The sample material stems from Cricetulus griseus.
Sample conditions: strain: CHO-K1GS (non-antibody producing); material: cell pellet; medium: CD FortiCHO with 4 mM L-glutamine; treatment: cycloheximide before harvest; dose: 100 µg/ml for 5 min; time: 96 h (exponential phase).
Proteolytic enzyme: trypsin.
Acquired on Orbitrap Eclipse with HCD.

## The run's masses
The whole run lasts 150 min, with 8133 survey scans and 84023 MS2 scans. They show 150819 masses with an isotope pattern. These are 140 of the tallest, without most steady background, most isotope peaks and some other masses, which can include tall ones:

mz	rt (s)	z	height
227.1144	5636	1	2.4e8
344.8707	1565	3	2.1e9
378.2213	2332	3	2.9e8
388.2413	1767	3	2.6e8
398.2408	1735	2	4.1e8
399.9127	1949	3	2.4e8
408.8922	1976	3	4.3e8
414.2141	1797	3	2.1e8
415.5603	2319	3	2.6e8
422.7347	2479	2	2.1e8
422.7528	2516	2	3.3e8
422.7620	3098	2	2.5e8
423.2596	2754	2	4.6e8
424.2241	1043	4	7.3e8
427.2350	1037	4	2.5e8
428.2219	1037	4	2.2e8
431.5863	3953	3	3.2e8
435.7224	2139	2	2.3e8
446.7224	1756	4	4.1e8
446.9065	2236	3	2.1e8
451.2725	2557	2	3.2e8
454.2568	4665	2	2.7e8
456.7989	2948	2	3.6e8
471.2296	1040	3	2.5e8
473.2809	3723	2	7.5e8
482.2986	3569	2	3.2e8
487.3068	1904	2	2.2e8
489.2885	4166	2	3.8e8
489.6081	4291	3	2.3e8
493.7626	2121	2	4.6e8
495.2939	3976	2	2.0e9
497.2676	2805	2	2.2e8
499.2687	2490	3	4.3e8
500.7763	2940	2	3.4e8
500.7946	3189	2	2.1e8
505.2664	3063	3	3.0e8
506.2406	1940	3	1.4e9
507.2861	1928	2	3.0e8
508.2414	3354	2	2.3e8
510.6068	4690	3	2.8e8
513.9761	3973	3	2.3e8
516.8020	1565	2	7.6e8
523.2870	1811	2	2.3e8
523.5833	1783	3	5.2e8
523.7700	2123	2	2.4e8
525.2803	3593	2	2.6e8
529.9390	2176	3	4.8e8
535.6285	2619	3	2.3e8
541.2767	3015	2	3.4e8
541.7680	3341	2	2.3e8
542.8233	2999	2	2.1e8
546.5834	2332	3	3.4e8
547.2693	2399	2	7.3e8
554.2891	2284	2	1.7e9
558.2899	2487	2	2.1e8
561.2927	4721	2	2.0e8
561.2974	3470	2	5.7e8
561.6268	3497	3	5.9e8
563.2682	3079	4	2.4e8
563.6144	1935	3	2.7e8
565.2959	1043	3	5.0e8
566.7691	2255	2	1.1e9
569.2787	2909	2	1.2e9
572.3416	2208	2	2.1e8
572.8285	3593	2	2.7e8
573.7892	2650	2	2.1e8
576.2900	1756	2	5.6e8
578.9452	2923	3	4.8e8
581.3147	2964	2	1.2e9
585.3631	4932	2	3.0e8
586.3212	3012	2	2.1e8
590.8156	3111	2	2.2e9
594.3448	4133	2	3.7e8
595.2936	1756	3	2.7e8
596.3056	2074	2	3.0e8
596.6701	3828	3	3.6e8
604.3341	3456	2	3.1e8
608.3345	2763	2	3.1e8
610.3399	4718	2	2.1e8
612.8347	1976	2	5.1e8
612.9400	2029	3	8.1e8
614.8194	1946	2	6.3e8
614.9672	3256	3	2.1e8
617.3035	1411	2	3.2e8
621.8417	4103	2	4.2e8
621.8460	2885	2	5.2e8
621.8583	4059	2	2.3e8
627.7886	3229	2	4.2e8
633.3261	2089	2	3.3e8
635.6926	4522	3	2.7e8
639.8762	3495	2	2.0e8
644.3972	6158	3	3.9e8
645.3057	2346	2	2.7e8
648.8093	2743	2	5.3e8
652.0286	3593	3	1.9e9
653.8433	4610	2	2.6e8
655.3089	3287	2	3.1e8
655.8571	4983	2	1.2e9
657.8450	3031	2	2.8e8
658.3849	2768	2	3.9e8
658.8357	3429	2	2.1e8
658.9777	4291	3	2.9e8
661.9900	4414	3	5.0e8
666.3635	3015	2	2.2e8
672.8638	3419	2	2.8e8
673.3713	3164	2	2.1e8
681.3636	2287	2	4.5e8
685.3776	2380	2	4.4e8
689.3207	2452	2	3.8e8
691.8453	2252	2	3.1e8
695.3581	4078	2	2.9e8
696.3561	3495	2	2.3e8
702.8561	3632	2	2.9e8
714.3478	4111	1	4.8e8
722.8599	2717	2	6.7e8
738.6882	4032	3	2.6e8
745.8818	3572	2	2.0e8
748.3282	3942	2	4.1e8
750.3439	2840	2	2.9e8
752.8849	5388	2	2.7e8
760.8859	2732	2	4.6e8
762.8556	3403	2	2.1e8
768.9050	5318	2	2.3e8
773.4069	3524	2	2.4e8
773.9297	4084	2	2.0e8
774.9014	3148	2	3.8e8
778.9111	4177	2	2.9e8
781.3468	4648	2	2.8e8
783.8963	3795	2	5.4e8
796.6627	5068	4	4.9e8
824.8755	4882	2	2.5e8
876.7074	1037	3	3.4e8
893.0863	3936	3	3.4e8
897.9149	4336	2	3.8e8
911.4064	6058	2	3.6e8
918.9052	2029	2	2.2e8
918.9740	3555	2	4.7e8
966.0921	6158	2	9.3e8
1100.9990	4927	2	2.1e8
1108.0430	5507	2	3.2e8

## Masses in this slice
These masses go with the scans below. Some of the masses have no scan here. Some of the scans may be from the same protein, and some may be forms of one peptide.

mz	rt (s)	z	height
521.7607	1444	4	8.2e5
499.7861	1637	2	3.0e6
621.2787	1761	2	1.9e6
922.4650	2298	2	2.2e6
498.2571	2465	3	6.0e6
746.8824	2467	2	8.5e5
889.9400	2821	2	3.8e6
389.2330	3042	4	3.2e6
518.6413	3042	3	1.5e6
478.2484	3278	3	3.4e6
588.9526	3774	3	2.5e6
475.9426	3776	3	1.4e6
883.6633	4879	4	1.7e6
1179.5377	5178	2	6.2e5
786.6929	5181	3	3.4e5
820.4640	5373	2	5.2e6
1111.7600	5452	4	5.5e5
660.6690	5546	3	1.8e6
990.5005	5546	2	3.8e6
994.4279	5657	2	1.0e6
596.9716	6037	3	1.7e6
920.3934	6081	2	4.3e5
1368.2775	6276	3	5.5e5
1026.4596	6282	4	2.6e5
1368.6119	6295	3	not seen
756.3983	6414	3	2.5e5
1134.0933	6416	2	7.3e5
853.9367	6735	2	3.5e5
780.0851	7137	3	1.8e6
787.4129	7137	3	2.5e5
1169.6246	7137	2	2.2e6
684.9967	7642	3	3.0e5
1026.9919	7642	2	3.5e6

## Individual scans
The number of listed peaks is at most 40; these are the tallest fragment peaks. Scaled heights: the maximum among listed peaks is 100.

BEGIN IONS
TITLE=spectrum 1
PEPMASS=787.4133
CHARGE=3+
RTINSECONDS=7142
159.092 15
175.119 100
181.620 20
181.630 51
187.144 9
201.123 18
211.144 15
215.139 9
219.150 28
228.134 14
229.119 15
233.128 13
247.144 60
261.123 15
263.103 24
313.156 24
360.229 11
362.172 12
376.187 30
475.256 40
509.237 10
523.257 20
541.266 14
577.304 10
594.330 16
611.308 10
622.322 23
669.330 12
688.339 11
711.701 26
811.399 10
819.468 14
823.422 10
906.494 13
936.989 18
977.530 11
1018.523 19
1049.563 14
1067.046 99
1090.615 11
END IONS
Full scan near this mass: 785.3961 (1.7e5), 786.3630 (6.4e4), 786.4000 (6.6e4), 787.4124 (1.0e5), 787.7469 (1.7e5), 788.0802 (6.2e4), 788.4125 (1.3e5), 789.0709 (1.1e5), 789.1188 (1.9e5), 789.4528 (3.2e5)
Peptide: GAVPYVQAFDSLLASPVAEYLK + a sodium ion in place of a proton (+21.982 Da) (site open)
Confidence in the match: tentative
Protein: Adenylyl cyclase-associated protein (Cap1, G3HN88), if the peptide is right
Marked peaks: y7 = 819.468; y8 = 906.494; y9 = 977.530; y10 = 1090.615; y15++ = 823.422; y17++ = 936.989; y18++ = 1018.523; y19++ = 1067.046; y19+++ = 711.701; b3 = 228.134

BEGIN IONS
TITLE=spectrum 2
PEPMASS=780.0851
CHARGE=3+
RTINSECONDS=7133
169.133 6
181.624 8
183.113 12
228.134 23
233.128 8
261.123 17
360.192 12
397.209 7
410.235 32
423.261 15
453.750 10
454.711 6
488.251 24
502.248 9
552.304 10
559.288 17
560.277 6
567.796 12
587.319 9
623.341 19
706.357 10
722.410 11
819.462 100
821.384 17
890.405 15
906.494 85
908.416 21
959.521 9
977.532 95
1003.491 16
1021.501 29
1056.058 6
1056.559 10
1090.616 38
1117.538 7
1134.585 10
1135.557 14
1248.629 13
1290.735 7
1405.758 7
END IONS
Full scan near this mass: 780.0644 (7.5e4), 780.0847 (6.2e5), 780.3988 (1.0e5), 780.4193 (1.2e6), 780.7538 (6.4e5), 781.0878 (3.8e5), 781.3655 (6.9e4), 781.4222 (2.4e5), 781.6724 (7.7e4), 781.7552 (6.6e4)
Peptide: GAVPYVQAFDSLLASPVAEYLK
Confidence in the match: firm
Protein: Adenylyl cyclase-associated protein (Cap1, G3HN88)
Marked peaks: y3 = 423.261; y4 = 552.304; y5 = 623.341; y6 = 722.410; y7 = 819.462; y7++ = 410.235; y8 = 906.494; y8++ = 453.750; y9 = 977.532; y10 = 1090.616; y12 = 1290.735; y13 = 1405.758; y19++ = 1056.058; b3 = 228.134; b5 = 488.251; b6 = 587.319; b12 = 1248.629; y9-H2O = 959.521; b11-H2O = 1117.538; internal-PY-CO = 233.128; internal-PY = 261.123; internal-VPY = 360.192; internal-PVAE = 397.209; internal-PYVQA = 559.288; internal-PYVQAF = 706.357; y19++ isotope = 1056.559

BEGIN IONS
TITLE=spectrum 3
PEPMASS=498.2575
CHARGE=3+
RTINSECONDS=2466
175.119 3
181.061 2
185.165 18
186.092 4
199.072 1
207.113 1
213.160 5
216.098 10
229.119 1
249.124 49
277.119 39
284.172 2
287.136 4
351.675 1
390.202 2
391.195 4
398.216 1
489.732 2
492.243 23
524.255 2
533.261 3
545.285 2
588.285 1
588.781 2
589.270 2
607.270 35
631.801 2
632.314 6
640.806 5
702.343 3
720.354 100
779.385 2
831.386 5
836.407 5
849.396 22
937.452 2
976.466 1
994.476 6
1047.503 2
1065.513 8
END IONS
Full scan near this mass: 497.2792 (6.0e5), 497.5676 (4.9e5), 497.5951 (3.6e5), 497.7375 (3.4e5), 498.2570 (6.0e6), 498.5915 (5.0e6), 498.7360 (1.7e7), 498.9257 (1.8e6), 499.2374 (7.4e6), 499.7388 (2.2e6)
Peptide: LVSQAGTGFSFNHK
Confidence in the match: firm
Protein: Large ribosomal subunit protein bL33m (Mrpl33, A0A8C2N140)
Marked peaks: y2 = 284.172; y3 = 398.216; y4 = 545.285; y5 = 632.314; y6 = 779.385; y7 = 836.407; y8 = 937.452; y9 = 994.476; y10 = 1065.513; y10++ = 533.261; y12++ = 640.806; b2 = 213.160; y9-H2O = 976.466; y10-H2O = 1047.503; y10-H2O++ = 524.255; y11-H2O++ = 588.285; y11-NH3++ = 588.781; y12-H2O++ = 631.801; a2 = 185.165; internal-GTG = 216.098; internal-SQA = 287.136
Likely also present: FELDTSER, charge 2, m/z 498.74; its peaks: y1 = 175.119; b2 = 277.119; b3 = 390.202; y3 = 391.195; y4 = 492.243; y5 = 607.270; y6 = 720.354; y7 = 849.396

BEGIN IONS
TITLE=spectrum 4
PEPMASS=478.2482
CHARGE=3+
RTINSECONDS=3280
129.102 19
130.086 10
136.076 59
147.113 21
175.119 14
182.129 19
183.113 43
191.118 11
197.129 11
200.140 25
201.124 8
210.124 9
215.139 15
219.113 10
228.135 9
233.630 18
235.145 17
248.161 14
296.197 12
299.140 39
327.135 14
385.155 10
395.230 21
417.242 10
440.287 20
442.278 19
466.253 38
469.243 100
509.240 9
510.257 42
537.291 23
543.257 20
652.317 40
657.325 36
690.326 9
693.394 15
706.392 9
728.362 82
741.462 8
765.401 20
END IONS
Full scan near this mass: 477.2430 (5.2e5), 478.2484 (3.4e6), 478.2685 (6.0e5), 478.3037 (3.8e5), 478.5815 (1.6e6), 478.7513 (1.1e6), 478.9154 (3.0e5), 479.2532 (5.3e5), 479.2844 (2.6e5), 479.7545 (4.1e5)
Peptide: none found

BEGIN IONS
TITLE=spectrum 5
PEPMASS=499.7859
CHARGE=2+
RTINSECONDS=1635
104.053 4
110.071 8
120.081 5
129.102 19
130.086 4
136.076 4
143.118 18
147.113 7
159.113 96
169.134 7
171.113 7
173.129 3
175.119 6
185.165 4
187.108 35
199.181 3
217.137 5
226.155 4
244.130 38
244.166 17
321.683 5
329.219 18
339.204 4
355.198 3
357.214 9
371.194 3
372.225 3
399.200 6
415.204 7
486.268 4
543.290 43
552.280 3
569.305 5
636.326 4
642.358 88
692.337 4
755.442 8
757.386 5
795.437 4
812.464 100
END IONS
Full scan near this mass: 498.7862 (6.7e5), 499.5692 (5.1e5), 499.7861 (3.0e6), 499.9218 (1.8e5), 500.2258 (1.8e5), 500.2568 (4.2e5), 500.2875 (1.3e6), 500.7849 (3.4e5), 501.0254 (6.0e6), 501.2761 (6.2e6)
Peptide: SVGIVGNQPK
Confidence in the match: firm
Protein: Propionyl-CoA carboxylase beta chain, mitochondrial (Pccb, A0A8C2LTG5)
Marked peaks: y1 = 147.113; y2 = 244.166; y3 = 372.225; y4 = 486.268; y5 = 543.290; y6 = 642.358; y6++ = 321.683; y7 = 755.442; y8 = 812.464; b2 = 187.108; b3 = 244.130; b4 = 357.214; y1-H2O = 129.102; y1-NH3 = 130.086; y2-H2O = 226.155; y3-NH3 = 355.198; y8-NH3 = 795.437; b4-H2O = 339.204; a2 = 159.113; a4 = 329.219; internal-GI-CO = 143.118; internal-GI = 171.113; internal-VGNQ = 399.200

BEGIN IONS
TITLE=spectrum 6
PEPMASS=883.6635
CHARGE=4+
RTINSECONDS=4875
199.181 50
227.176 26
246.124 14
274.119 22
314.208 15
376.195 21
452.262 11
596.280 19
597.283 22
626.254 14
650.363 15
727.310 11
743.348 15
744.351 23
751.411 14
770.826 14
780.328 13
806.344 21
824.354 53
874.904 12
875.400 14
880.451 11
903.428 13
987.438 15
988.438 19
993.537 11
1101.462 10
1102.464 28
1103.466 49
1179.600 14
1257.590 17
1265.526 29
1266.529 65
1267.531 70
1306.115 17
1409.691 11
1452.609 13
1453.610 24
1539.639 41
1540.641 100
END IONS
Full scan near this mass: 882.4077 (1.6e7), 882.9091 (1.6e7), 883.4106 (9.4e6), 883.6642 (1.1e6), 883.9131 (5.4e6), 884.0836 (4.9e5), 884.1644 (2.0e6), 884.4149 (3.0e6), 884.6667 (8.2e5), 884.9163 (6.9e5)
Peptide: TQGSHDPTPPPSLDMFADEVTEGELETPTPAHK
Confidence in the match: good
Protein: CD2 antigen cytoplasmic tail-binding protein 2 (Cd2bp2, G3IN68)
Marked peaks: y4 = 452.262; y6 = 650.363; y7 = 751.411; y8 = 880.451; y9 = 993.537; y11 = 1179.600; y13 = 1409.691; y23++ = 1257.590; y24++ = 1306.115; y25+++ = 903.428; b6 = 626.254; b8 = 824.354; b8-H2O = 806.344
Likely also present: LISWYDNEFGYSNR, charge 2, m/z 882.41; its peaks: b2 = 227.176; b3 = 314.208; y3 = 376.195; y5 = 596.280; y6 = 743.348; y9 = 1101.462

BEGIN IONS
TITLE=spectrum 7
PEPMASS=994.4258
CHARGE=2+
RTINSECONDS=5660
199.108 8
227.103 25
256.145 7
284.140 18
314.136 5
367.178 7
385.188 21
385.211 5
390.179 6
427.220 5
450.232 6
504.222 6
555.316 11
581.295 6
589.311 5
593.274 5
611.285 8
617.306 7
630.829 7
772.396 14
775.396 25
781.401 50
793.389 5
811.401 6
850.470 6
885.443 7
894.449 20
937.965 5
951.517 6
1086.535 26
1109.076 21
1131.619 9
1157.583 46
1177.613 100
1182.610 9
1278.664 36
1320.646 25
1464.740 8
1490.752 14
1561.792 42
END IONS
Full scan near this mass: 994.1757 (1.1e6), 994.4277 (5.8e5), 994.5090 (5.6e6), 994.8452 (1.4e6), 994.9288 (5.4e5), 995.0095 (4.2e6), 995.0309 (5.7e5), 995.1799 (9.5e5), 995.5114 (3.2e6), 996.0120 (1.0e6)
Peptide: GEAESAGDGLMDVMWEYK
Confidence in the match: tentative
Alternative assignments: EKGGVVM(ox)C(cam)ENC(cam)MTSNQK (speculative)
More than one peptide fits the precursor and some of the fragments.
Protein: CD2 antigen cytoplasmic tail-binding protein 2 (Cd2bp2, G3IN68), if the peptide is right
Marked peaks (top candidate): no assignments
Likely also present: LSPEPWTPETGLVTDAFK, charge 2, m/z 994.51; its peaks: b4 = 427.220; y5 = 581.295; b7 = 811.401; y8 = 850.470; y9 = 951.517; y11 = 1177.613; y12 = 1278.664; y13 = 1464.740; y14 = 1561.792

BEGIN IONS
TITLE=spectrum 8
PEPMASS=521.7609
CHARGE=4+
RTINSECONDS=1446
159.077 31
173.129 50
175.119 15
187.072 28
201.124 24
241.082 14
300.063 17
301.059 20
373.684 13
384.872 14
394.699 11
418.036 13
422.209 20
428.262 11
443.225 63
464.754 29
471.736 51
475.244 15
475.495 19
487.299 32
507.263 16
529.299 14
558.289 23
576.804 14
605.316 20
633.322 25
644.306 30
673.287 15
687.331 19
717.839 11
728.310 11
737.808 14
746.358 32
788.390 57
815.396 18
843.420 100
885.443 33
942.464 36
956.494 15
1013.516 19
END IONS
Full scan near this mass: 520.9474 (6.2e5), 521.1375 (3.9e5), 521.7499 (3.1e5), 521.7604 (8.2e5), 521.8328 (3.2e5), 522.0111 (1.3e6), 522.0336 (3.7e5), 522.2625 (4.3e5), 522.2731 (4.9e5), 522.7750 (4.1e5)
Peptide: GEP(ox)GPHGVQGPIGPP(ox)GEEGKR
Confidence in the match: speculative
Protein: Collagen alpha-2(V) chain isoform X2 (LOC100759871, A0A8C2M1I7), if the peptide is right
Marked peaks: y1 = 175.119; y7 = 788.390; y7++ = 394.699; y8 = 885.443; y8++ = 443.225; y9 = 942.464; y9++ = 471.736; y11++ = 576.804; y11+++ = 384.872; y12++ = 605.316; y19+++ = 633.322; y19++++ = 475.244; b2 = 187.072; a2 = 159.077; y19++++ isotope = 475.495

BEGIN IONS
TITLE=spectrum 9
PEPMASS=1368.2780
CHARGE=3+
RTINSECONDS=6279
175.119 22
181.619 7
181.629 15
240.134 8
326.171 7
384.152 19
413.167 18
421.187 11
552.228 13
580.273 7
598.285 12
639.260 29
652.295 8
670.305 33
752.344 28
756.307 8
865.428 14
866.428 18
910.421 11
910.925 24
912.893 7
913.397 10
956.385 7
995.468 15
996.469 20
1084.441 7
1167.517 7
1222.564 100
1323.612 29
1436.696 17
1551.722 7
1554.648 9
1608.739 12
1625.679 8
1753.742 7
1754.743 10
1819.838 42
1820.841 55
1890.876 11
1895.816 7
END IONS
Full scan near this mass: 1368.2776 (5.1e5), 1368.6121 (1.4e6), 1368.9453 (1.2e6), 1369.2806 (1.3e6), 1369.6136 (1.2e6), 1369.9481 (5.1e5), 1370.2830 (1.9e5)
Peptide: KEPDAEPVEGDEEEAQAATTDAPNGDLTPEMILSMMDR
Confidence in the match: firm
Protein: Transcriptional repressor CTCF (Ctcf, G3HZM6)
Marked peaks: y1 = 175.119; y3 = 421.187; y4 = 552.228; y5 = 639.260; y6 = 752.344; y7 = 865.428; y8 = 996.469; y10 = 1222.564; y11 = 1323.612; y12 = 1436.696; y13 = 1551.722; y14 = 1608.739; y16 = 1819.838; y16++ = 910.421; y17 = 1890.876; b6 = 670.305; b8 = 866.428; b9 = 995.468; b11 = 1167.517; b14 = 1554.648; b15 = 1625.679; b16 = 1753.742; b17++ = 912.893; b18 = 1895.816; b2-H2O = 240.134; b6-H2O = 652.295; internal-EPV = 326.171; internal-PNGD = 384.152; internal-EPDA = 413.167; internal-PNGDLT = 598.285; b17++ isotope = 913.397; b16 isotope = 1754.743; y16 isotope = 1820.841

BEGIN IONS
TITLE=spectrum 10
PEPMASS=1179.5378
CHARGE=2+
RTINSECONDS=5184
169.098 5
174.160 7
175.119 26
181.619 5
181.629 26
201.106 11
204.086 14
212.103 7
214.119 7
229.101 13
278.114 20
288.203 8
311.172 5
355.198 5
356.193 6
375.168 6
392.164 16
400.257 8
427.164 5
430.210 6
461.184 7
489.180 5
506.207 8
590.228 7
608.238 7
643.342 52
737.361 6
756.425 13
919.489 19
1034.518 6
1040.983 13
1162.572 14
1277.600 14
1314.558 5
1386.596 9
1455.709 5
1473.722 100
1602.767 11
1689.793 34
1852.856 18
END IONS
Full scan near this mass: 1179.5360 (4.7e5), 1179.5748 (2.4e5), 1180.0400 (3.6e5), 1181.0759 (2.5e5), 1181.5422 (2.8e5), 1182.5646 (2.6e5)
Peptide: YNPMYSEPVDQDYLPEELR
Confidence in the match: firm
Protein: ATPase WRNIP1 (Wrnip1, A0A3L7HV89)
Marked peaks: y1 = 175.119; y2 = 288.203; y5 = 643.342; y6 = 756.425; y7 = 919.489; y8 = 1034.518; y9 = 1162.572; y10 = 1277.600; y12 = 1473.722; y12++ = 737.361; y13 = 1602.767; y14 = 1689.793; y15 = 1852.856; y17++ = 1040.983; b2 = 278.114; b3 = 375.168; b4 = 506.207; y12-H2O = 1455.709; b4-NH3 = 489.180; internal-PM-CO = 201.106; internal-NP = 212.103; internal-PM = 229.101; internal-PMY = 392.164; internal-PMYSE = 608.238

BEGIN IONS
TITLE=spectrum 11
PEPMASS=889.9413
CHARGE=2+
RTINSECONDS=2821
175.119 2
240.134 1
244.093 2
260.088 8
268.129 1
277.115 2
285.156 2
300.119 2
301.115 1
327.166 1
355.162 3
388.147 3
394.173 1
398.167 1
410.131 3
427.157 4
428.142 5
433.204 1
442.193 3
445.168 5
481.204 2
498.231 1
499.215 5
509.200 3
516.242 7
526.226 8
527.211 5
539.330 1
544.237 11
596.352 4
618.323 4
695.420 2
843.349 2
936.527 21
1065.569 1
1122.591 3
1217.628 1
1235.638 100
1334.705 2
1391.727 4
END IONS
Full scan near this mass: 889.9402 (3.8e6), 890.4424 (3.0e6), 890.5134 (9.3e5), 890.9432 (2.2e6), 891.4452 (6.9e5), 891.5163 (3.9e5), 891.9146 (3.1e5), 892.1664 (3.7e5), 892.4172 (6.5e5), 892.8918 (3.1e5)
Peptide: SGDQGVP(ox)GEP(ox)GAVGPLGPR
Confidence in the match: fair
Protein: Collagen alpha-2(V) chain isoform X2 (LOC100759871, A0A8C2M1I7), if the peptide is right
Marked peaks: y1 = 175.119; y5 = 539.330; y6 = 596.352; y7 = 695.420; y10 = 936.527; y11 = 1065.569; y12 = 1122.591; y13 = 1235.638; y13++ = 618.323; y14 = 1334.705; y15 = 1391.727; b3 = 260.088; b4 = 388.147; b5 = 445.168; b6 = 544.237; b9 = 843.349; y13-H2O = 1217.628; b5-H2O = 427.157; b5-NH3 = 428.142; b6-H2O = 526.226; b6-NH3 = 527.211; a6 = 516.242; internal-DQ = 244.093; internal-QGV = 285.156; internal-P(ox)GE = 300.119; internal-GDQ = 301.115; internal-GVP(ox)G = 327.166

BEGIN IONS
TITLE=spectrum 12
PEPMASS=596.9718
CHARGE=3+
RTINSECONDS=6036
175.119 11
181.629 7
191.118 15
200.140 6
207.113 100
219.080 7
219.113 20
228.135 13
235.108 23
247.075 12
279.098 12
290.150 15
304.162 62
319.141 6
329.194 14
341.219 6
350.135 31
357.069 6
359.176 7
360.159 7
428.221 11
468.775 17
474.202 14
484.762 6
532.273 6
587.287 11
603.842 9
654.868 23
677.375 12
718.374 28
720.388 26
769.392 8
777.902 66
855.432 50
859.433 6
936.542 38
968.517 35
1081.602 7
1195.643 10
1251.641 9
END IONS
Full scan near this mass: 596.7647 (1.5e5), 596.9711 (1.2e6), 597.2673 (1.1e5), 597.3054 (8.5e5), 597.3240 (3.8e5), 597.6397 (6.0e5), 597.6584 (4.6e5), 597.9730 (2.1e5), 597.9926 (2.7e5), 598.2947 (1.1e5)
Peptide: AYDMLNIIHSVIDER
Confidence in the match: firm
Protein: Propionyl-CoA carboxylase beta chain, mitochondrial (Pccb, A0A8C2LTG5)
Marked peaks: y1 = 175.119; y2 = 304.162; y4 = 532.273; y6 = 718.374; y7 = 855.432; y7++ = 428.221; y8 = 968.517; y8++ = 484.762; y9 = 1081.602; y10 = 1195.643; y11++ = 654.868; y12++ = 720.388; y13++ = 777.902; y14++ = 859.433; b2 = 235.108; b3 = 350.135; y13-NH3++ = 769.392; a2 = 207.113; internal-LN-CO = 200.140; internal-DM-CO = 219.080; internal-LN = 228.135; internal-DM = 247.075; internal-YD = 279.098; internal-LNI = 341.219; internal-MLN = 359.176; internal-DML = 360.159; internal-DMLN = 474.202

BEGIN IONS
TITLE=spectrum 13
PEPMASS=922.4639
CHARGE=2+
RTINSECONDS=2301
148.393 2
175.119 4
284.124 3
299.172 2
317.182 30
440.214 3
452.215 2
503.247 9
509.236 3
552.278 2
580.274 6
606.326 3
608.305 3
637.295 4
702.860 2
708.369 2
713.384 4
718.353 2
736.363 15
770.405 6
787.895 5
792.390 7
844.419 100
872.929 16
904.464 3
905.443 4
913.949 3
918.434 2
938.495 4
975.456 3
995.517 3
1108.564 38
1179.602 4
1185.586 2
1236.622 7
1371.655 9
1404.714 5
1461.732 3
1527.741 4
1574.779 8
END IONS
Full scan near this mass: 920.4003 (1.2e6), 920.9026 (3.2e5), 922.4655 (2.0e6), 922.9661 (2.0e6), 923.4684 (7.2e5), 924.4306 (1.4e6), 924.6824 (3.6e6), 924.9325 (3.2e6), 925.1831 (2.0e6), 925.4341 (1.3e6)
Peptide: VGP(ox)P(ox)GPAGAP(ox)GPAGPIGEP(ox)GK
Confidence in the match: fair
Protein: Collagen alpha-2(V) chain isoform X2 (LOC100759871, A0A8C2M1I7), if the peptide is right
Marked peaks: y3 = 317.182; y5 = 503.247; y7 = 713.384; y8 = 770.405; y10 = 938.495; y11 = 995.517; y12 = 1108.564; y13 = 1179.602; y14 = 1236.622; y16 = 1404.714; y16++ = 702.860; y17 = 1461.732; y18 = 1574.779; y18++ = 787.895; y19++ = 844.419; y20++ = 872.929; b5 = 440.214; b7 = 608.305; b9 = 736.363; b18 = 1527.741; y3-H2O = 299.172; b9-H2O = 718.353; a9 = 708.369; prec-NH3++ = 913.949; internal-GP(ox)P(ox) = 284.124; internal-P(ox)P(ox)GPA = 452.215; internal-P(ox)P(ox)GPAG = 509.236

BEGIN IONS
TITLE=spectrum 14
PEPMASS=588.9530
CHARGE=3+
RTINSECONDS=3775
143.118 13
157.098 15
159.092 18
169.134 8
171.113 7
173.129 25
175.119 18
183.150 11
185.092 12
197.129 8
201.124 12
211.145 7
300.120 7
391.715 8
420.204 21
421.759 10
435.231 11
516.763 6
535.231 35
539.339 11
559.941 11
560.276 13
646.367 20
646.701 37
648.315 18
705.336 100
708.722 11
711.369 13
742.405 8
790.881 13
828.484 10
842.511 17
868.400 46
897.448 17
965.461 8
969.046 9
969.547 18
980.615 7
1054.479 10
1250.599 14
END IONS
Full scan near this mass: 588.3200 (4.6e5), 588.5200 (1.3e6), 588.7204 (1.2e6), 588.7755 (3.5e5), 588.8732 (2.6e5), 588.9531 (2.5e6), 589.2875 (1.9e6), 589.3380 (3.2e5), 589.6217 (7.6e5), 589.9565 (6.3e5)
Peptide: SPDSKPVWYGLDMNR
Confidence in the match: firm
Protein: Collagen alpha-2(V) chain isoform X2 (LOC100759871, A0A8C2M1I7)
Marked peaks: y1 = 175.119; y3 = 420.204; y4 = 535.231; y5 = 648.315; y6 = 705.336; y7 = 868.400; y8 = 1054.479; y10 = 1250.599; y13++ = 790.881; y14+++ = 559.941; b2 = 185.092; b3 = 300.120; b7 = 711.369; b8 = 897.448; a2 = 157.098; internal-GL-CO = 143.118; internal-PV-CO = 169.134; internal-GL = 171.113; internal-PV = 197.129; Imm-W = 159.092; y14+++ isotope = 560.276

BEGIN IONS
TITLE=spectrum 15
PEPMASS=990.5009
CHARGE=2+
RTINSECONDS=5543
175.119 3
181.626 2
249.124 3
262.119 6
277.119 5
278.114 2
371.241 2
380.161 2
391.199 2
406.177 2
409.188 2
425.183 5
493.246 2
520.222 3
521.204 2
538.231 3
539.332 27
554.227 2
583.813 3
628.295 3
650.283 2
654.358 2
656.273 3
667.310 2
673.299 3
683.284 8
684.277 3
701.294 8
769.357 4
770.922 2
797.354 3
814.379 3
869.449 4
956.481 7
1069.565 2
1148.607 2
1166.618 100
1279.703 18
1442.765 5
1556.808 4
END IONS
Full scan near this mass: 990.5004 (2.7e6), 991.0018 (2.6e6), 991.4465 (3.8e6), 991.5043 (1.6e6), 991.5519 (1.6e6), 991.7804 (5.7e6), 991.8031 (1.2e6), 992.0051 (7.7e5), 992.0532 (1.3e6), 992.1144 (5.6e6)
Peptide: EFFNYLPLSSQDPAPVR
Confidence in the match: firm
Protein: Propionyl-CoA carboxylase beta chain, mitochondrial (Pccb, A0A8C2LTG5)
Marked peaks: y1 = 175.119; y3 = 371.241; y5 = 539.332; y6 = 654.358; y8 = 869.449; y9 = 956.481; y10 = 1069.565; y11 = 1166.618; y11++ = 583.813; y12 = 1279.703; y13 = 1442.765; y14 = 1556.808; b2 = 277.119; b4 = 538.231; b5 = 701.294; b6 = 814.379; y11-H2O = 1148.607; b3-H2O = 406.177; b4-H2O = 520.222; b4-NH3 = 521.204; b5-H2O = 683.284; b6-NH3 = 797.354; a2 = 249.124; a5 = 673.299; internal-FN = 262.119; internal-NY = 278.114; internal-NYL = 391.199; internal-FFN = 409.188; internal-FNY = 425.183; internal-PLSSQD = 628.295

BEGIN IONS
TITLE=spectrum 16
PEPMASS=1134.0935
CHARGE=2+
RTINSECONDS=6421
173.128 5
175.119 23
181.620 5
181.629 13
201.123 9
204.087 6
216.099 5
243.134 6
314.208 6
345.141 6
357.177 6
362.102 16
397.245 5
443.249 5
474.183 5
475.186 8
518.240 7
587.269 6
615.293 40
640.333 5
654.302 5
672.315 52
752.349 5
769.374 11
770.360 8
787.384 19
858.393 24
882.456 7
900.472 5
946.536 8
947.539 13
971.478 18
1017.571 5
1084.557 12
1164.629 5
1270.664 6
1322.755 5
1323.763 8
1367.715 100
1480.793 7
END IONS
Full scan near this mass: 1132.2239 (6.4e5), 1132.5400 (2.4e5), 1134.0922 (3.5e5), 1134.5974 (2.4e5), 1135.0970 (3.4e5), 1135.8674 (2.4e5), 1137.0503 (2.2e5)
Peptide: SLLETNEIPSVILWGPPGC(cam)GK
Confidence in the match: firm
Protein: ATPase WRNIP1 (Wrnip1, A0A3L7HV89)
Marked peaks: y5 = 518.240; y6 = 615.293; y7 = 672.315; y8 = 858.393; y9 = 971.478; y12 = 1270.664; y13 = 1367.715; y14 = 1480.793; b2 = 201.123; b3 = 314.208; b4 = 443.249; b7 = 787.384; b8 = 900.472; b10 = 1084.557; b6-H2O = 640.333; b7-H2O = 769.374; b7-NH3 = 770.360; b8-H2O = 882.456; a2 = 173.128; internal-TN = 216.099; internal-LE = 243.134; internal-ETN = 345.141; internal-NEI = 357.177; internal-IPSV = 397.245; internal-ETNE = 474.183

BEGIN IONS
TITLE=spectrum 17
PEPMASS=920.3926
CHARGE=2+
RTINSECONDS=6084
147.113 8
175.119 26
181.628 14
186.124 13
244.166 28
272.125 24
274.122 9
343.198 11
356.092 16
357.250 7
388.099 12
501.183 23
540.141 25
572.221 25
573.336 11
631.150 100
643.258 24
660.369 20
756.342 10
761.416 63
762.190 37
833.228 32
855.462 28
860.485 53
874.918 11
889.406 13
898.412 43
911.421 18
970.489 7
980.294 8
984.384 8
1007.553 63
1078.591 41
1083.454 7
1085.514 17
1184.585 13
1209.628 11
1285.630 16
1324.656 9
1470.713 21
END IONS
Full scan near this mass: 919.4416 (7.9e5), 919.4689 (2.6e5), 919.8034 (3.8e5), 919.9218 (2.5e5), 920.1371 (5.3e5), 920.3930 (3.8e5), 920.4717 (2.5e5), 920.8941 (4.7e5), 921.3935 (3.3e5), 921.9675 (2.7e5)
Peptide: C(pyrocam)PDC(cam)DMAFVTSGELVR
Confidence in the match: fair
Protein: Transcriptional repressor CTCF (Ctcf, G3HZM6), if the peptide is right
Marked peaks: y1 = 175.119; y5 = 573.336; y6 = 660.369; y7 = 761.416; y8 = 860.485; y9 = 1007.553; y10 = 1078.591; y11 = 1209.628; y12 = 1324.656; b3 = 356.092; b5 = 631.150; b6 = 762.190; b7 = 833.228; b8 = 980.294

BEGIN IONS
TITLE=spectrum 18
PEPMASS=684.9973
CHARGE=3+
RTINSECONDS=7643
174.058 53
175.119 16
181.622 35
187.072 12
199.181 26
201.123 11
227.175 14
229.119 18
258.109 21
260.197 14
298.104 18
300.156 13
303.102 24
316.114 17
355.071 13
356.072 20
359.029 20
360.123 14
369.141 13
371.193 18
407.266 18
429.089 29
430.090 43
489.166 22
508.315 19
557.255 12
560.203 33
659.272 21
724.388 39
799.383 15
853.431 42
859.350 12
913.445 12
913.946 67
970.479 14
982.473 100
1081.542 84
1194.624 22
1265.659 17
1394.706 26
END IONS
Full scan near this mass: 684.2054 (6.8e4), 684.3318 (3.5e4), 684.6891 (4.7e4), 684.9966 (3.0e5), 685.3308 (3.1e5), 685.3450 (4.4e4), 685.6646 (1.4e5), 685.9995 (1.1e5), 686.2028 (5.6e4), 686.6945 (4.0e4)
Peptide: (ac)-MEGEAVEAIVEESETFIK
Confidence in the match: firm
Protein: Transcriptional repressor CTCF (Ctcf, G3HZM6)
Marked peaks: y2 = 260.197; y3 = 407.266; y4 = 508.315; y6 = 724.388; y7 = 853.431; y8 = 982.473; y9 = 1081.542; y10 = 1194.624; y11 = 1265.659; y12 = 1394.706; b1 = 174.058; b2 = 303.102; b3 = 360.123; b4 = 489.166; b5 = 560.203; b6 = 659.272; b8 = 859.350; internal-EG = 187.072; internal-VE-CO = 201.123; internal-VE = 229.119; internal-GEA = 258.109; internal-EGE-H2O = 298.104; internal-EAV = 300.156; internal-EGE = 316.114; internal-AVEA = 371.193

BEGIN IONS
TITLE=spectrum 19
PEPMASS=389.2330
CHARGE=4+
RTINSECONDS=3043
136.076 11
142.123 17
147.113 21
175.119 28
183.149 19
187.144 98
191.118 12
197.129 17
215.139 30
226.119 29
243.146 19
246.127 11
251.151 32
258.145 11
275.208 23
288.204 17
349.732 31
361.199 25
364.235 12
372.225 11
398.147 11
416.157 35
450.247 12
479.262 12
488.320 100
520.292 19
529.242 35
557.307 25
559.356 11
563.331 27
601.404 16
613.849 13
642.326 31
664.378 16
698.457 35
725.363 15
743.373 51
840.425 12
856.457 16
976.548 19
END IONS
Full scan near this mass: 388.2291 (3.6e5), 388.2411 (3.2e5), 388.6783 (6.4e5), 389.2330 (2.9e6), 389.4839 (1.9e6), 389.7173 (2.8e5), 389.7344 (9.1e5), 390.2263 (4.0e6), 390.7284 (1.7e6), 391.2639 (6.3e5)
Peptide: LTLLHYDPIVNKK
Confidence in the match: firm
Protein: Large ribosomal subunit protein bL33m (Mrpl33, A0A8C2N140)
Marked peaks: y1 = 147.113; y2 = 275.208; y4 = 488.320; y5 = 601.404; y6 = 698.457; y6++ = 349.732; y8 = 976.548; y9++ = 557.307; y10++ = 613.849; b2 = 215.139; b7 = 856.457; y3-NH3 = 372.225; b2-H2O = 197.129; a2 = 187.144; internal-NK = 243.146; internal-LH = 251.151; internal-LLH = 364.235; internal-HYD = 416.157; internal-LHYD = 529.242; Imm-Y = 136.076

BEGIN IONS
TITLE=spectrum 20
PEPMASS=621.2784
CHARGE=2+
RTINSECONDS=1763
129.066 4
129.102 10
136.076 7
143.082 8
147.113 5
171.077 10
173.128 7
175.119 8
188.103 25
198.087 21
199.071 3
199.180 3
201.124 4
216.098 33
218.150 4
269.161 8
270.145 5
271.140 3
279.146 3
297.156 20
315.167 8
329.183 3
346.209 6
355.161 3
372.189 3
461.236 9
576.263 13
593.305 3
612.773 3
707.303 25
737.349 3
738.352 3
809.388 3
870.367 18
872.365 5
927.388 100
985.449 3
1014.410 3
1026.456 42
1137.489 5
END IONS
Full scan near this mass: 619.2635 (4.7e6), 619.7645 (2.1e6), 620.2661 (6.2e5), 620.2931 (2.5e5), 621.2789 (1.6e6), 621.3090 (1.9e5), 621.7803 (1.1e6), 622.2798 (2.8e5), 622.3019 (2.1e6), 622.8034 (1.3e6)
Peptide: NTVGYMDDQAK
Confidence in the match: firm
Protein: Collagen alpha-2(V) chain isoform X2 (LOC100759871, A0A8C2M1I7)
Marked peaks: y1 = 147.113; y2 = 218.150; y3 = 346.209; y4 = 461.236; y5 = 576.263; y6 = 707.303; y7 = 870.367; y8 = 927.388; y9 = 1026.456; b2 = 216.098; b3 = 315.167; b4 = 372.189; y1-H2O = 129.102; y2-NH3 = 201.124; y3-NH3 = 329.183; b2-H2O = 198.087; b2-NH3 = 199.071; b3-H2O = 297.156; b4-NH3 = 355.161; a2 = 188.103; Imm-Y = 136.076

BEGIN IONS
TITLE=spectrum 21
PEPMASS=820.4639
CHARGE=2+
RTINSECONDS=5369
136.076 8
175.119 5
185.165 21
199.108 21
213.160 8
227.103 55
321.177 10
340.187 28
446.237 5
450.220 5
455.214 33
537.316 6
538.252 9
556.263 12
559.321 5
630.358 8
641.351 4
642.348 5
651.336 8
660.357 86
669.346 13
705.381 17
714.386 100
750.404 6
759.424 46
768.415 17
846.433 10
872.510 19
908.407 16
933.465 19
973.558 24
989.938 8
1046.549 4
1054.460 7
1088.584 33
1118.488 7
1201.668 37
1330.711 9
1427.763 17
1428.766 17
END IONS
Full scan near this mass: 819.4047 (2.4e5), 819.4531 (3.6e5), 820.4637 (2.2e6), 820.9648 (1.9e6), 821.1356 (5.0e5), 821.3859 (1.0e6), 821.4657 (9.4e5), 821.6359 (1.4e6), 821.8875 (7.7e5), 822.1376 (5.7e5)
Peptide: LVPELDTIVPLESSK
Confidence in the match: firm
Protein: Propionyl-CoA carboxylase beta chain, mitochondrial (Pccb, A0A8C2LTG5)
Marked peaks: y3 = 321.177; y4 = 450.220; y6 = 660.357; y7 = 759.424; y8 = 872.510; y9 = 973.558; y10 = 1088.584; y11 = 1201.668; y12 = 1330.711; y13 = 1427.763; y13++ = 714.386; b2 = 213.160; b7 = 768.415; y6-H2O = 642.348; y13-H2O++ = 705.381; b7-H2O = 750.404; a2 = 185.165; internal-PE-CO = 199.108; internal-PE = 227.103; internal-PEL = 340.187; internal-PELD = 455.214; internal-PELDT = 556.263; internal-PELDTI = 669.346; y13 isotope = 1428.766
Likely also present: AKVDEFPLC(cam)GHMVSDEYEQLSSEALEAAR, charge 4, m/z 821.13; its peaks: y1 = 175.119; y4 = 446.237; y5 = 559.321; y6 = 630.358; y8 = 846.433; y9 = 933.465; y10 = 1046.549

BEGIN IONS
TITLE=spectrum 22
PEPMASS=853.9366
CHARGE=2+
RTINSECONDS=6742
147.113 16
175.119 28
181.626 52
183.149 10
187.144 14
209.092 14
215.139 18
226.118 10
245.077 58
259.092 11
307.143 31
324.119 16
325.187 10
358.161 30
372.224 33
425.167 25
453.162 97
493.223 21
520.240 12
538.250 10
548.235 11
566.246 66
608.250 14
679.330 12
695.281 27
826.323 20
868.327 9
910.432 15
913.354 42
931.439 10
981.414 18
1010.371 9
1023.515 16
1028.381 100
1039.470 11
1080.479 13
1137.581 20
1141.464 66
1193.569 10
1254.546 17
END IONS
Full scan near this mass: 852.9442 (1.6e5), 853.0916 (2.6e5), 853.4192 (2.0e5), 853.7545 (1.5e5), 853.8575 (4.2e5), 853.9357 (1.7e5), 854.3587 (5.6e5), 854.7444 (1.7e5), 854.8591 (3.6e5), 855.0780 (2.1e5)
Peptide: KVGSENKEEVLEMSK
Confidence in the match: tentative
Protein: Inactive dual specificity phosphatase 27 (Styxl2, A0A9J7GZI9), if the peptide is right
Marked peaks: y1 = 147.113; b4 = 372.224

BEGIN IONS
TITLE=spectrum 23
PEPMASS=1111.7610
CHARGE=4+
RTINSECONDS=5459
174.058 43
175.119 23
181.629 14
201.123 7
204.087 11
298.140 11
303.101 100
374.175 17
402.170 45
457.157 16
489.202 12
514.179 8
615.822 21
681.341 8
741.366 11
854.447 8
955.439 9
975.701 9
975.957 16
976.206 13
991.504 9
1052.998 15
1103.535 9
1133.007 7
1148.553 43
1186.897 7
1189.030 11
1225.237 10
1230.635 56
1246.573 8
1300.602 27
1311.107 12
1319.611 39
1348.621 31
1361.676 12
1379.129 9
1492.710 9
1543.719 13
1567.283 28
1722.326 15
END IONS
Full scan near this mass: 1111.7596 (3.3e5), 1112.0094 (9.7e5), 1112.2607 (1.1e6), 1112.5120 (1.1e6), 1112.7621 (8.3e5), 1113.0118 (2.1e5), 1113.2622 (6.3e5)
Peptide: (ac)-MEVSGPEDDPFLSQLHQVQC(cam)PVC(cam)QQMMPAAHINSHLDR
Confidence in the match: good
Protein: ATPase WRNIP1 (Wrnip1, A0A3L7HV89)
Marked peaks: y1 = 175.119; y6 = 741.366; y7 = 854.447; y8 = 991.504; y11 = 1230.635; y11++ = 615.822; y12 = 1361.676; y12++ = 681.341; y13 = 1492.710; y18++ = 1052.998; y19++ = 1133.007; y21++ = 1246.573; y23++ = 1379.129; b1 = 174.058; b2 = 303.101; b3 = 402.170; b4 = 489.202; a3 = 374.175; internal-LS = 201.123; internal-PEDD = 457.157

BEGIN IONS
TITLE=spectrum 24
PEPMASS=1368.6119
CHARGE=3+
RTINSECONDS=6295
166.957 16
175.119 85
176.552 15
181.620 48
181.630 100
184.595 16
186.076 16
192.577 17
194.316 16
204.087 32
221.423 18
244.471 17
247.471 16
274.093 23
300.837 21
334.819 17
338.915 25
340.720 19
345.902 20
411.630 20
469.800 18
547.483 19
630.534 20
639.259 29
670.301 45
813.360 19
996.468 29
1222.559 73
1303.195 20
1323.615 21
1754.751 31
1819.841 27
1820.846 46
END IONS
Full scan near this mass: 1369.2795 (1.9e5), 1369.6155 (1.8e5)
Peptide: KEPDAEPVEGDEEEAQAATTDAPNGDLTPEMILSMMDR at M+1
Confidence in the match: tentative
Protein: Transcriptional repressor CTCF (Ctcf, G3HZM6), if the peptide is right
Marked peaks: y1 = 175.119; y5 = 639.259; y8 = 996.468; y10 = 1222.559; y11 = 1323.615; y16 = 1819.841; b6 = 670.301; y16 isotope = 1820.846

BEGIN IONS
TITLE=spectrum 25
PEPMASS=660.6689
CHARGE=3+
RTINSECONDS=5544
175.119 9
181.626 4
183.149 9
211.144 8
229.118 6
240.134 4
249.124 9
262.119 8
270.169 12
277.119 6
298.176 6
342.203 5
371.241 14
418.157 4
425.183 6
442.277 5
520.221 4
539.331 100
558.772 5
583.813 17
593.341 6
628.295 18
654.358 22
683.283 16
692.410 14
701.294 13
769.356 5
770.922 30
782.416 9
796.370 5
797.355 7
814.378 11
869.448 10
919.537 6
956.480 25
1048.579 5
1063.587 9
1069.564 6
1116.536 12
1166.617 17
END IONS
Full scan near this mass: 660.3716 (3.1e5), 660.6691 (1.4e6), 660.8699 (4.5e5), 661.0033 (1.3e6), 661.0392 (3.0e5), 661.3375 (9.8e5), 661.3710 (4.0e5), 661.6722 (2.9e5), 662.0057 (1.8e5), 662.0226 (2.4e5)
The same neutral mass as scan 15, at another charge and at about the same time. The peaks in common include that scan's y3, y5, y6, y8, y9, y10, y11 and y11++.
Peptide: EFFNYLPLSSQDPAPVR
Confidence in the match: firm
Protein: Propionyl-CoA carboxylase beta chain, mitochondrial (Pccb, A0A8C2LTG5)
Marked peaks: y1 = 175.119; y3 = 371.241; y4 = 442.277; y5 = 539.331; y5++ = 270.169; y6 = 654.358; y7 = 782.416; y8 = 869.448; y9 = 956.480; y10 = 1069.564; y11 = 1166.617; y11++ = 583.813; b2 = 277.119; b5 = 701.294; b6 = 814.378; b4-H2O = 520.221; b5-H2O = 683.283; b6-H2O = 796.370; b6-NH3 = 797.355; a2 = 249.124; internal-LP-CO = 183.149; internal-LP = 211.144; internal-FN = 262.119; internal-PLS = 298.176; internal-SSQD = 418.157; internal-FNY = 425.183; internal-PLSSQD = 628.295
Likely also present: SALENIVFAVTR, charge 2, m/z 660.37; its peaks: y5 = 593.341; y6 = 692.410; y8 = 919.537; y9 = 1048.579

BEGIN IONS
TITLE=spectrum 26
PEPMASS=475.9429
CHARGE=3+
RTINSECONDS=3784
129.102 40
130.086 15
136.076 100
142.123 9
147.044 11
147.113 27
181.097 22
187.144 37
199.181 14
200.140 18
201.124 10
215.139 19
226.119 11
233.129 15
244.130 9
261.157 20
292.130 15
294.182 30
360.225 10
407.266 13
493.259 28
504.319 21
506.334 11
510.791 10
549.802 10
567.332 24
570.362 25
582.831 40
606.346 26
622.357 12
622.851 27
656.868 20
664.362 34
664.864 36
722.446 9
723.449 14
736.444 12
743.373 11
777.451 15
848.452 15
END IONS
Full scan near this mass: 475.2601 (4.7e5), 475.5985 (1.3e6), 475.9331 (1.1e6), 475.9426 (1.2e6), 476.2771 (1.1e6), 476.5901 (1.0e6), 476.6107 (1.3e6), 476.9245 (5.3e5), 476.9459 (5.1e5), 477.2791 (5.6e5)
Against scan 19, the neutral mass is about 128.10 Da lighter. The peaks in common include that scan's b2 and y1. Shifted by that mass, divided by the ion's charge: that scan's y4 to 360.225 (y3 here), y6 to 570.362 (y5 here), y8 to 848.452 (y7 here), y9++ to 493.259 (y8++ here), y10++ to 549.802 (y9++ here).
Peptide: LTLLHYDPIVNK
Confidence in the match: firm
Protein: Large ribosomal subunit protein bL33m (Mrpl33, A0A8C2N140)
Marked peaks: y1 = 147.113; y2 = 261.157; y3 = 360.225; y5 = 570.362; y7 = 848.452; y8++ = 493.259; y9++ = 549.802; y10++ = 606.346; y11++ = 656.868; b2 = 215.139; y1-H2O = 129.102; y1-NH3 = 130.086; y2-NH3 = 244.130; a2 = 187.144; Imm-Y = 136.076

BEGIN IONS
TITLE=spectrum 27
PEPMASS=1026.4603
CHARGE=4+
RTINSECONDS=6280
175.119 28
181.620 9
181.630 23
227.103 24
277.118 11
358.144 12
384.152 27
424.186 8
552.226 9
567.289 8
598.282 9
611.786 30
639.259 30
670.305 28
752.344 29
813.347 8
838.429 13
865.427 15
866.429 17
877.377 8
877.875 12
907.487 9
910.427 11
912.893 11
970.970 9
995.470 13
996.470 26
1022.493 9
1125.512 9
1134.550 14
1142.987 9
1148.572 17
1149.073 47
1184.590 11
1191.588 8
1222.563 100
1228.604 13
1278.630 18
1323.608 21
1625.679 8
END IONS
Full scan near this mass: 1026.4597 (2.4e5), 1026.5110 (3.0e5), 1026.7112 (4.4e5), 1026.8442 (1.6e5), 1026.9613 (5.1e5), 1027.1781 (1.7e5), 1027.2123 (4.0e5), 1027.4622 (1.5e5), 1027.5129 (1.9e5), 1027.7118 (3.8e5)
Same neutral mass as scan 9, in a different charge state and at about the same time. Recurring here: that scan's y4, y5, y6, y7, y8, y10, y11 and y16++.
Peptide: KEPDAEPVEGDEEEAQAATTDAPNGDLTPEMILSMMDR
Confidence in the match: good
Protein: Transcriptional repressor CTCF (Ctcf, G3HZM6)
Marked peaks: y1 = 175.119; y4 = 552.226; y5 = 639.259; y6 = 752.344; y7 = 865.427; y8 = 996.470; y9 = 1125.512; y10 = 1222.563; y10++ = 611.786; y11 = 1323.608; y16++ = 910.427; b6 = 670.305; b8 = 866.429; b9 = 995.470; b15 = 1625.679; b15++ = 813.347; b16++ = 877.377; b17++ = 912.893; b4-NH3++ = 227.103; a8 = 838.429; internal-PEM = 358.144; internal-PNGD = 384.152; internal-PNGDLT = 598.282; b16++ isotope = 877.875

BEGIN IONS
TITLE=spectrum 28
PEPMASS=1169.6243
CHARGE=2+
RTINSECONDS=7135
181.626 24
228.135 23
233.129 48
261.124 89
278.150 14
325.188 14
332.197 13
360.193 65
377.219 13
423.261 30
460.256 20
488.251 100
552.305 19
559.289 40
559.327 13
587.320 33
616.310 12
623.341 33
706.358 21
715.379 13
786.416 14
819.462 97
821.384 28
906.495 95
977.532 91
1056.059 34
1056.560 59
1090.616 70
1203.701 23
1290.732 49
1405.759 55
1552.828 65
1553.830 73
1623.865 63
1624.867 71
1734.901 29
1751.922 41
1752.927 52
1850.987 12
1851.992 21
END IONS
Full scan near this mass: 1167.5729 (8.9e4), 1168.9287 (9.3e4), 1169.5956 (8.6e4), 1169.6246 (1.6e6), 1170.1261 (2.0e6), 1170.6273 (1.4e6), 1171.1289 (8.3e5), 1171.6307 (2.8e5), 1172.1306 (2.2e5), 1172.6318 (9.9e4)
Same neutral mass as scan 2, at another charge and at about the same time. The peaks in common include scan 2's y5, y7, y8, y9, y10, y12, y13 and y19++.
Peptide: GAVPYVQAFDSLLASPVAEYLK
Confidence in the match: firm
Protein: Adenylyl cyclase-associated protein (Cap1, G3HN88)
Marked peaks: y3 = 423.261; y4 = 552.305; y5 = 623.341; y7 = 819.462; y8 = 906.495; y9 = 977.532; y10 = 1090.616; y11 = 1203.701; y12 = 1290.732; y13 = 1405.759; y14 = 1552.828; y15 = 1623.865; y16 = 1751.922; y17 = 1850.987; y19++ = 1056.059; b3 = 228.135; b4 = 325.188; b5 = 488.251; b6 = 587.320; b7 = 715.379; b8 = 786.416; y16-NH3 = 1734.901; a5 = 460.256; a6 = 559.327; internal-PY-CO = 233.129; internal-PY = 261.124; internal-VPY = 360.193; internal-PYVQA = 559.289; internal-PYVQAF = 706.358; y19++ isotope = 1056.560; y14 isotope = 1553.830; y15 isotope = 1624.867; y16 isotope = 1752.927; y17 isotope = 1851.992

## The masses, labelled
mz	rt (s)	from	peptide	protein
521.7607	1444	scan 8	GEP(ox)GPHGVQGPIGPP(ox)GEEGKR (only a guess)	Collagen alpha-2(V) chain isoform X2 (A0A8C2M1I7), if the peptide is right
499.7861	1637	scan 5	SVGIVGNQPK	Pccb
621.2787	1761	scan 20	NTVGYMDDQAK	Collagen alpha-2(V) chain isoform X2 (A0A8C2M1I7)
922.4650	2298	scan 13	VGP(ox)P(ox)GPAGAP(ox)GPAGPIGEP(ox)GK (uncertain)	Collagen alpha-2(V) chain isoform X2 (A0A8C2M1I7), if the peptide is right
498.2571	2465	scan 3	LVSQAGTGFSFNHK	Mrpl33
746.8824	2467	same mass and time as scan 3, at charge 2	LVSQAGTGFSFNHK	Mrpl33
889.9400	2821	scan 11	SGDQGVP(ox)GEP(ox)GAVGPLGPR (uncertain)	Collagen alpha-2(V) chain isoform X2 (A0A8C2M1I7), if the peptide is right
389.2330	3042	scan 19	LTLLHYDPIVNKK	Mrpl33
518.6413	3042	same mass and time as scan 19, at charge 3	LTLLHYDPIVNKK	Mrpl33
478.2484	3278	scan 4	unassigned	-
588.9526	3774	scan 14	SPDSKPVWYGLDMNR	Collagen alpha-2(V) chain isoform X2 (A0A8C2M1I7)
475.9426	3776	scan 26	LTLLHYDPIVNK	Mrpl33
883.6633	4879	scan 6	TQGSHDPTPPPSLDMFADEVTEGELETPTPAHK	Cd2bp2
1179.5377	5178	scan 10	YNPMYSEPVDQDYLPEELR	Wrnip1
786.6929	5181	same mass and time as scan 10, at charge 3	YNPMYSEPVDQDYLPEELR	Wrnip1
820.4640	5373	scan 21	LVPELDTIVPLESSK	Pccb
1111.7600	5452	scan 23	(ac)-MEVSGPEDDPFLSQLHQVQC(cam)PVC(cam)QQMMPAAHINSHLDR	Wrnip1
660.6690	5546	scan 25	EFFNYLPLSSQDPAPVR	Pccb
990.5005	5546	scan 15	EFFNYLPLSSQDPAPVR	Pccb
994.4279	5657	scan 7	GEAESAGDGLMDVMWEYK (uncertain)	Cd2bp2, if the peptide is right
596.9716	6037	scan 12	AYDMLNIIHSVIDER	Pccb
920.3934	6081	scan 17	C(pyrocam)PDC(cam)DMAFVTSGELVR (uncertain)	Ctcf, if the peptide is right
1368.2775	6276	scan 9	KEPDAEPVEGDEEEAQAATTDAPNGDLTPEMILSMMDR	Ctcf
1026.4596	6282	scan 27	KEPDAEPVEGDEEEAQAATTDAPNGDLTPEMILSMMDR	Ctcf
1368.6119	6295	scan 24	KEPDAEPVEGDEEEAQAATTDAPNGDLTPEMILSMMDR at M+1 (uncertain)	Ctcf, if the peptide is right
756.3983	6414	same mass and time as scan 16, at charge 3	SLLETNEIPSVILWGPPGC(cam)GK	Wrnip1
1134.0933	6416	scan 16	SLLETNEIPSVILWGPPGC(cam)GK	Wrnip1
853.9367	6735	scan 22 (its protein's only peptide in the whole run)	KVGSENKEEVLEMSK (only a guess)	Styxl2, if the peptide is right (rests on one peptide)
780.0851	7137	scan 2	GAVPYVQAFDSLLASPVAEYLK	Cap1
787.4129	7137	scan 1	GAVPYVQAFDSLLASPVAEYLK plus a sodium ion in place of a proton (+21.982 Da), site not determined (only a guess)	Cap1, if the peptide is right
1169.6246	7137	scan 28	GAVPYVQAFDSLLASPVAEYLK	Cap1
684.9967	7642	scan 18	(ac)-MEGEAVEAIVEESETFIK	Ctcf
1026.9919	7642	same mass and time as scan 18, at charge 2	(ac)-MEGEAVEAIVEESETFIK	Ctcf

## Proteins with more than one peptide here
- Scans 3, 19 and 26: 3 peptides of Large ribosomal subunit protein bL33m (Mrpl33, A0A8C2N140). These scans cover residues 20-33 and 41-53 of its 65 residues.
- Scans 5, 12, 15, 21 and 25: 4 peptides of Propionyl-CoA carboxylase beta chain, mitochondrial (Pccb, A0A8C2LTG5). These scans cover residues 273-289, 298-327 and 351-360 of its 539 residues.
- Scans 9, 18 and 27: 2 peptides of Transcriptional repressor CTCF (Ctcf, G3HZM6). These scans cover residues 1-18 and 697-734 of its 734 residues. Scans 17 and 24 may belong here too.
- Scans 10, 16 and 23: 3 peptides of ATPase WRNIP1 (Wrnip1, A0A3L7HV89). These scans cover residues 1-38, 249-269 and 632-650 of its 660 residues.
- Scans 14 and 20: 2 peptides of Collagen alpha-2(V) chain isoform X2 (LOC100759871, A0A8C2M1I7). These scans cover residues 1353-1367 and 1406-1416 of its 1498 residues. Scans 8, 11 and 13 may belong here too.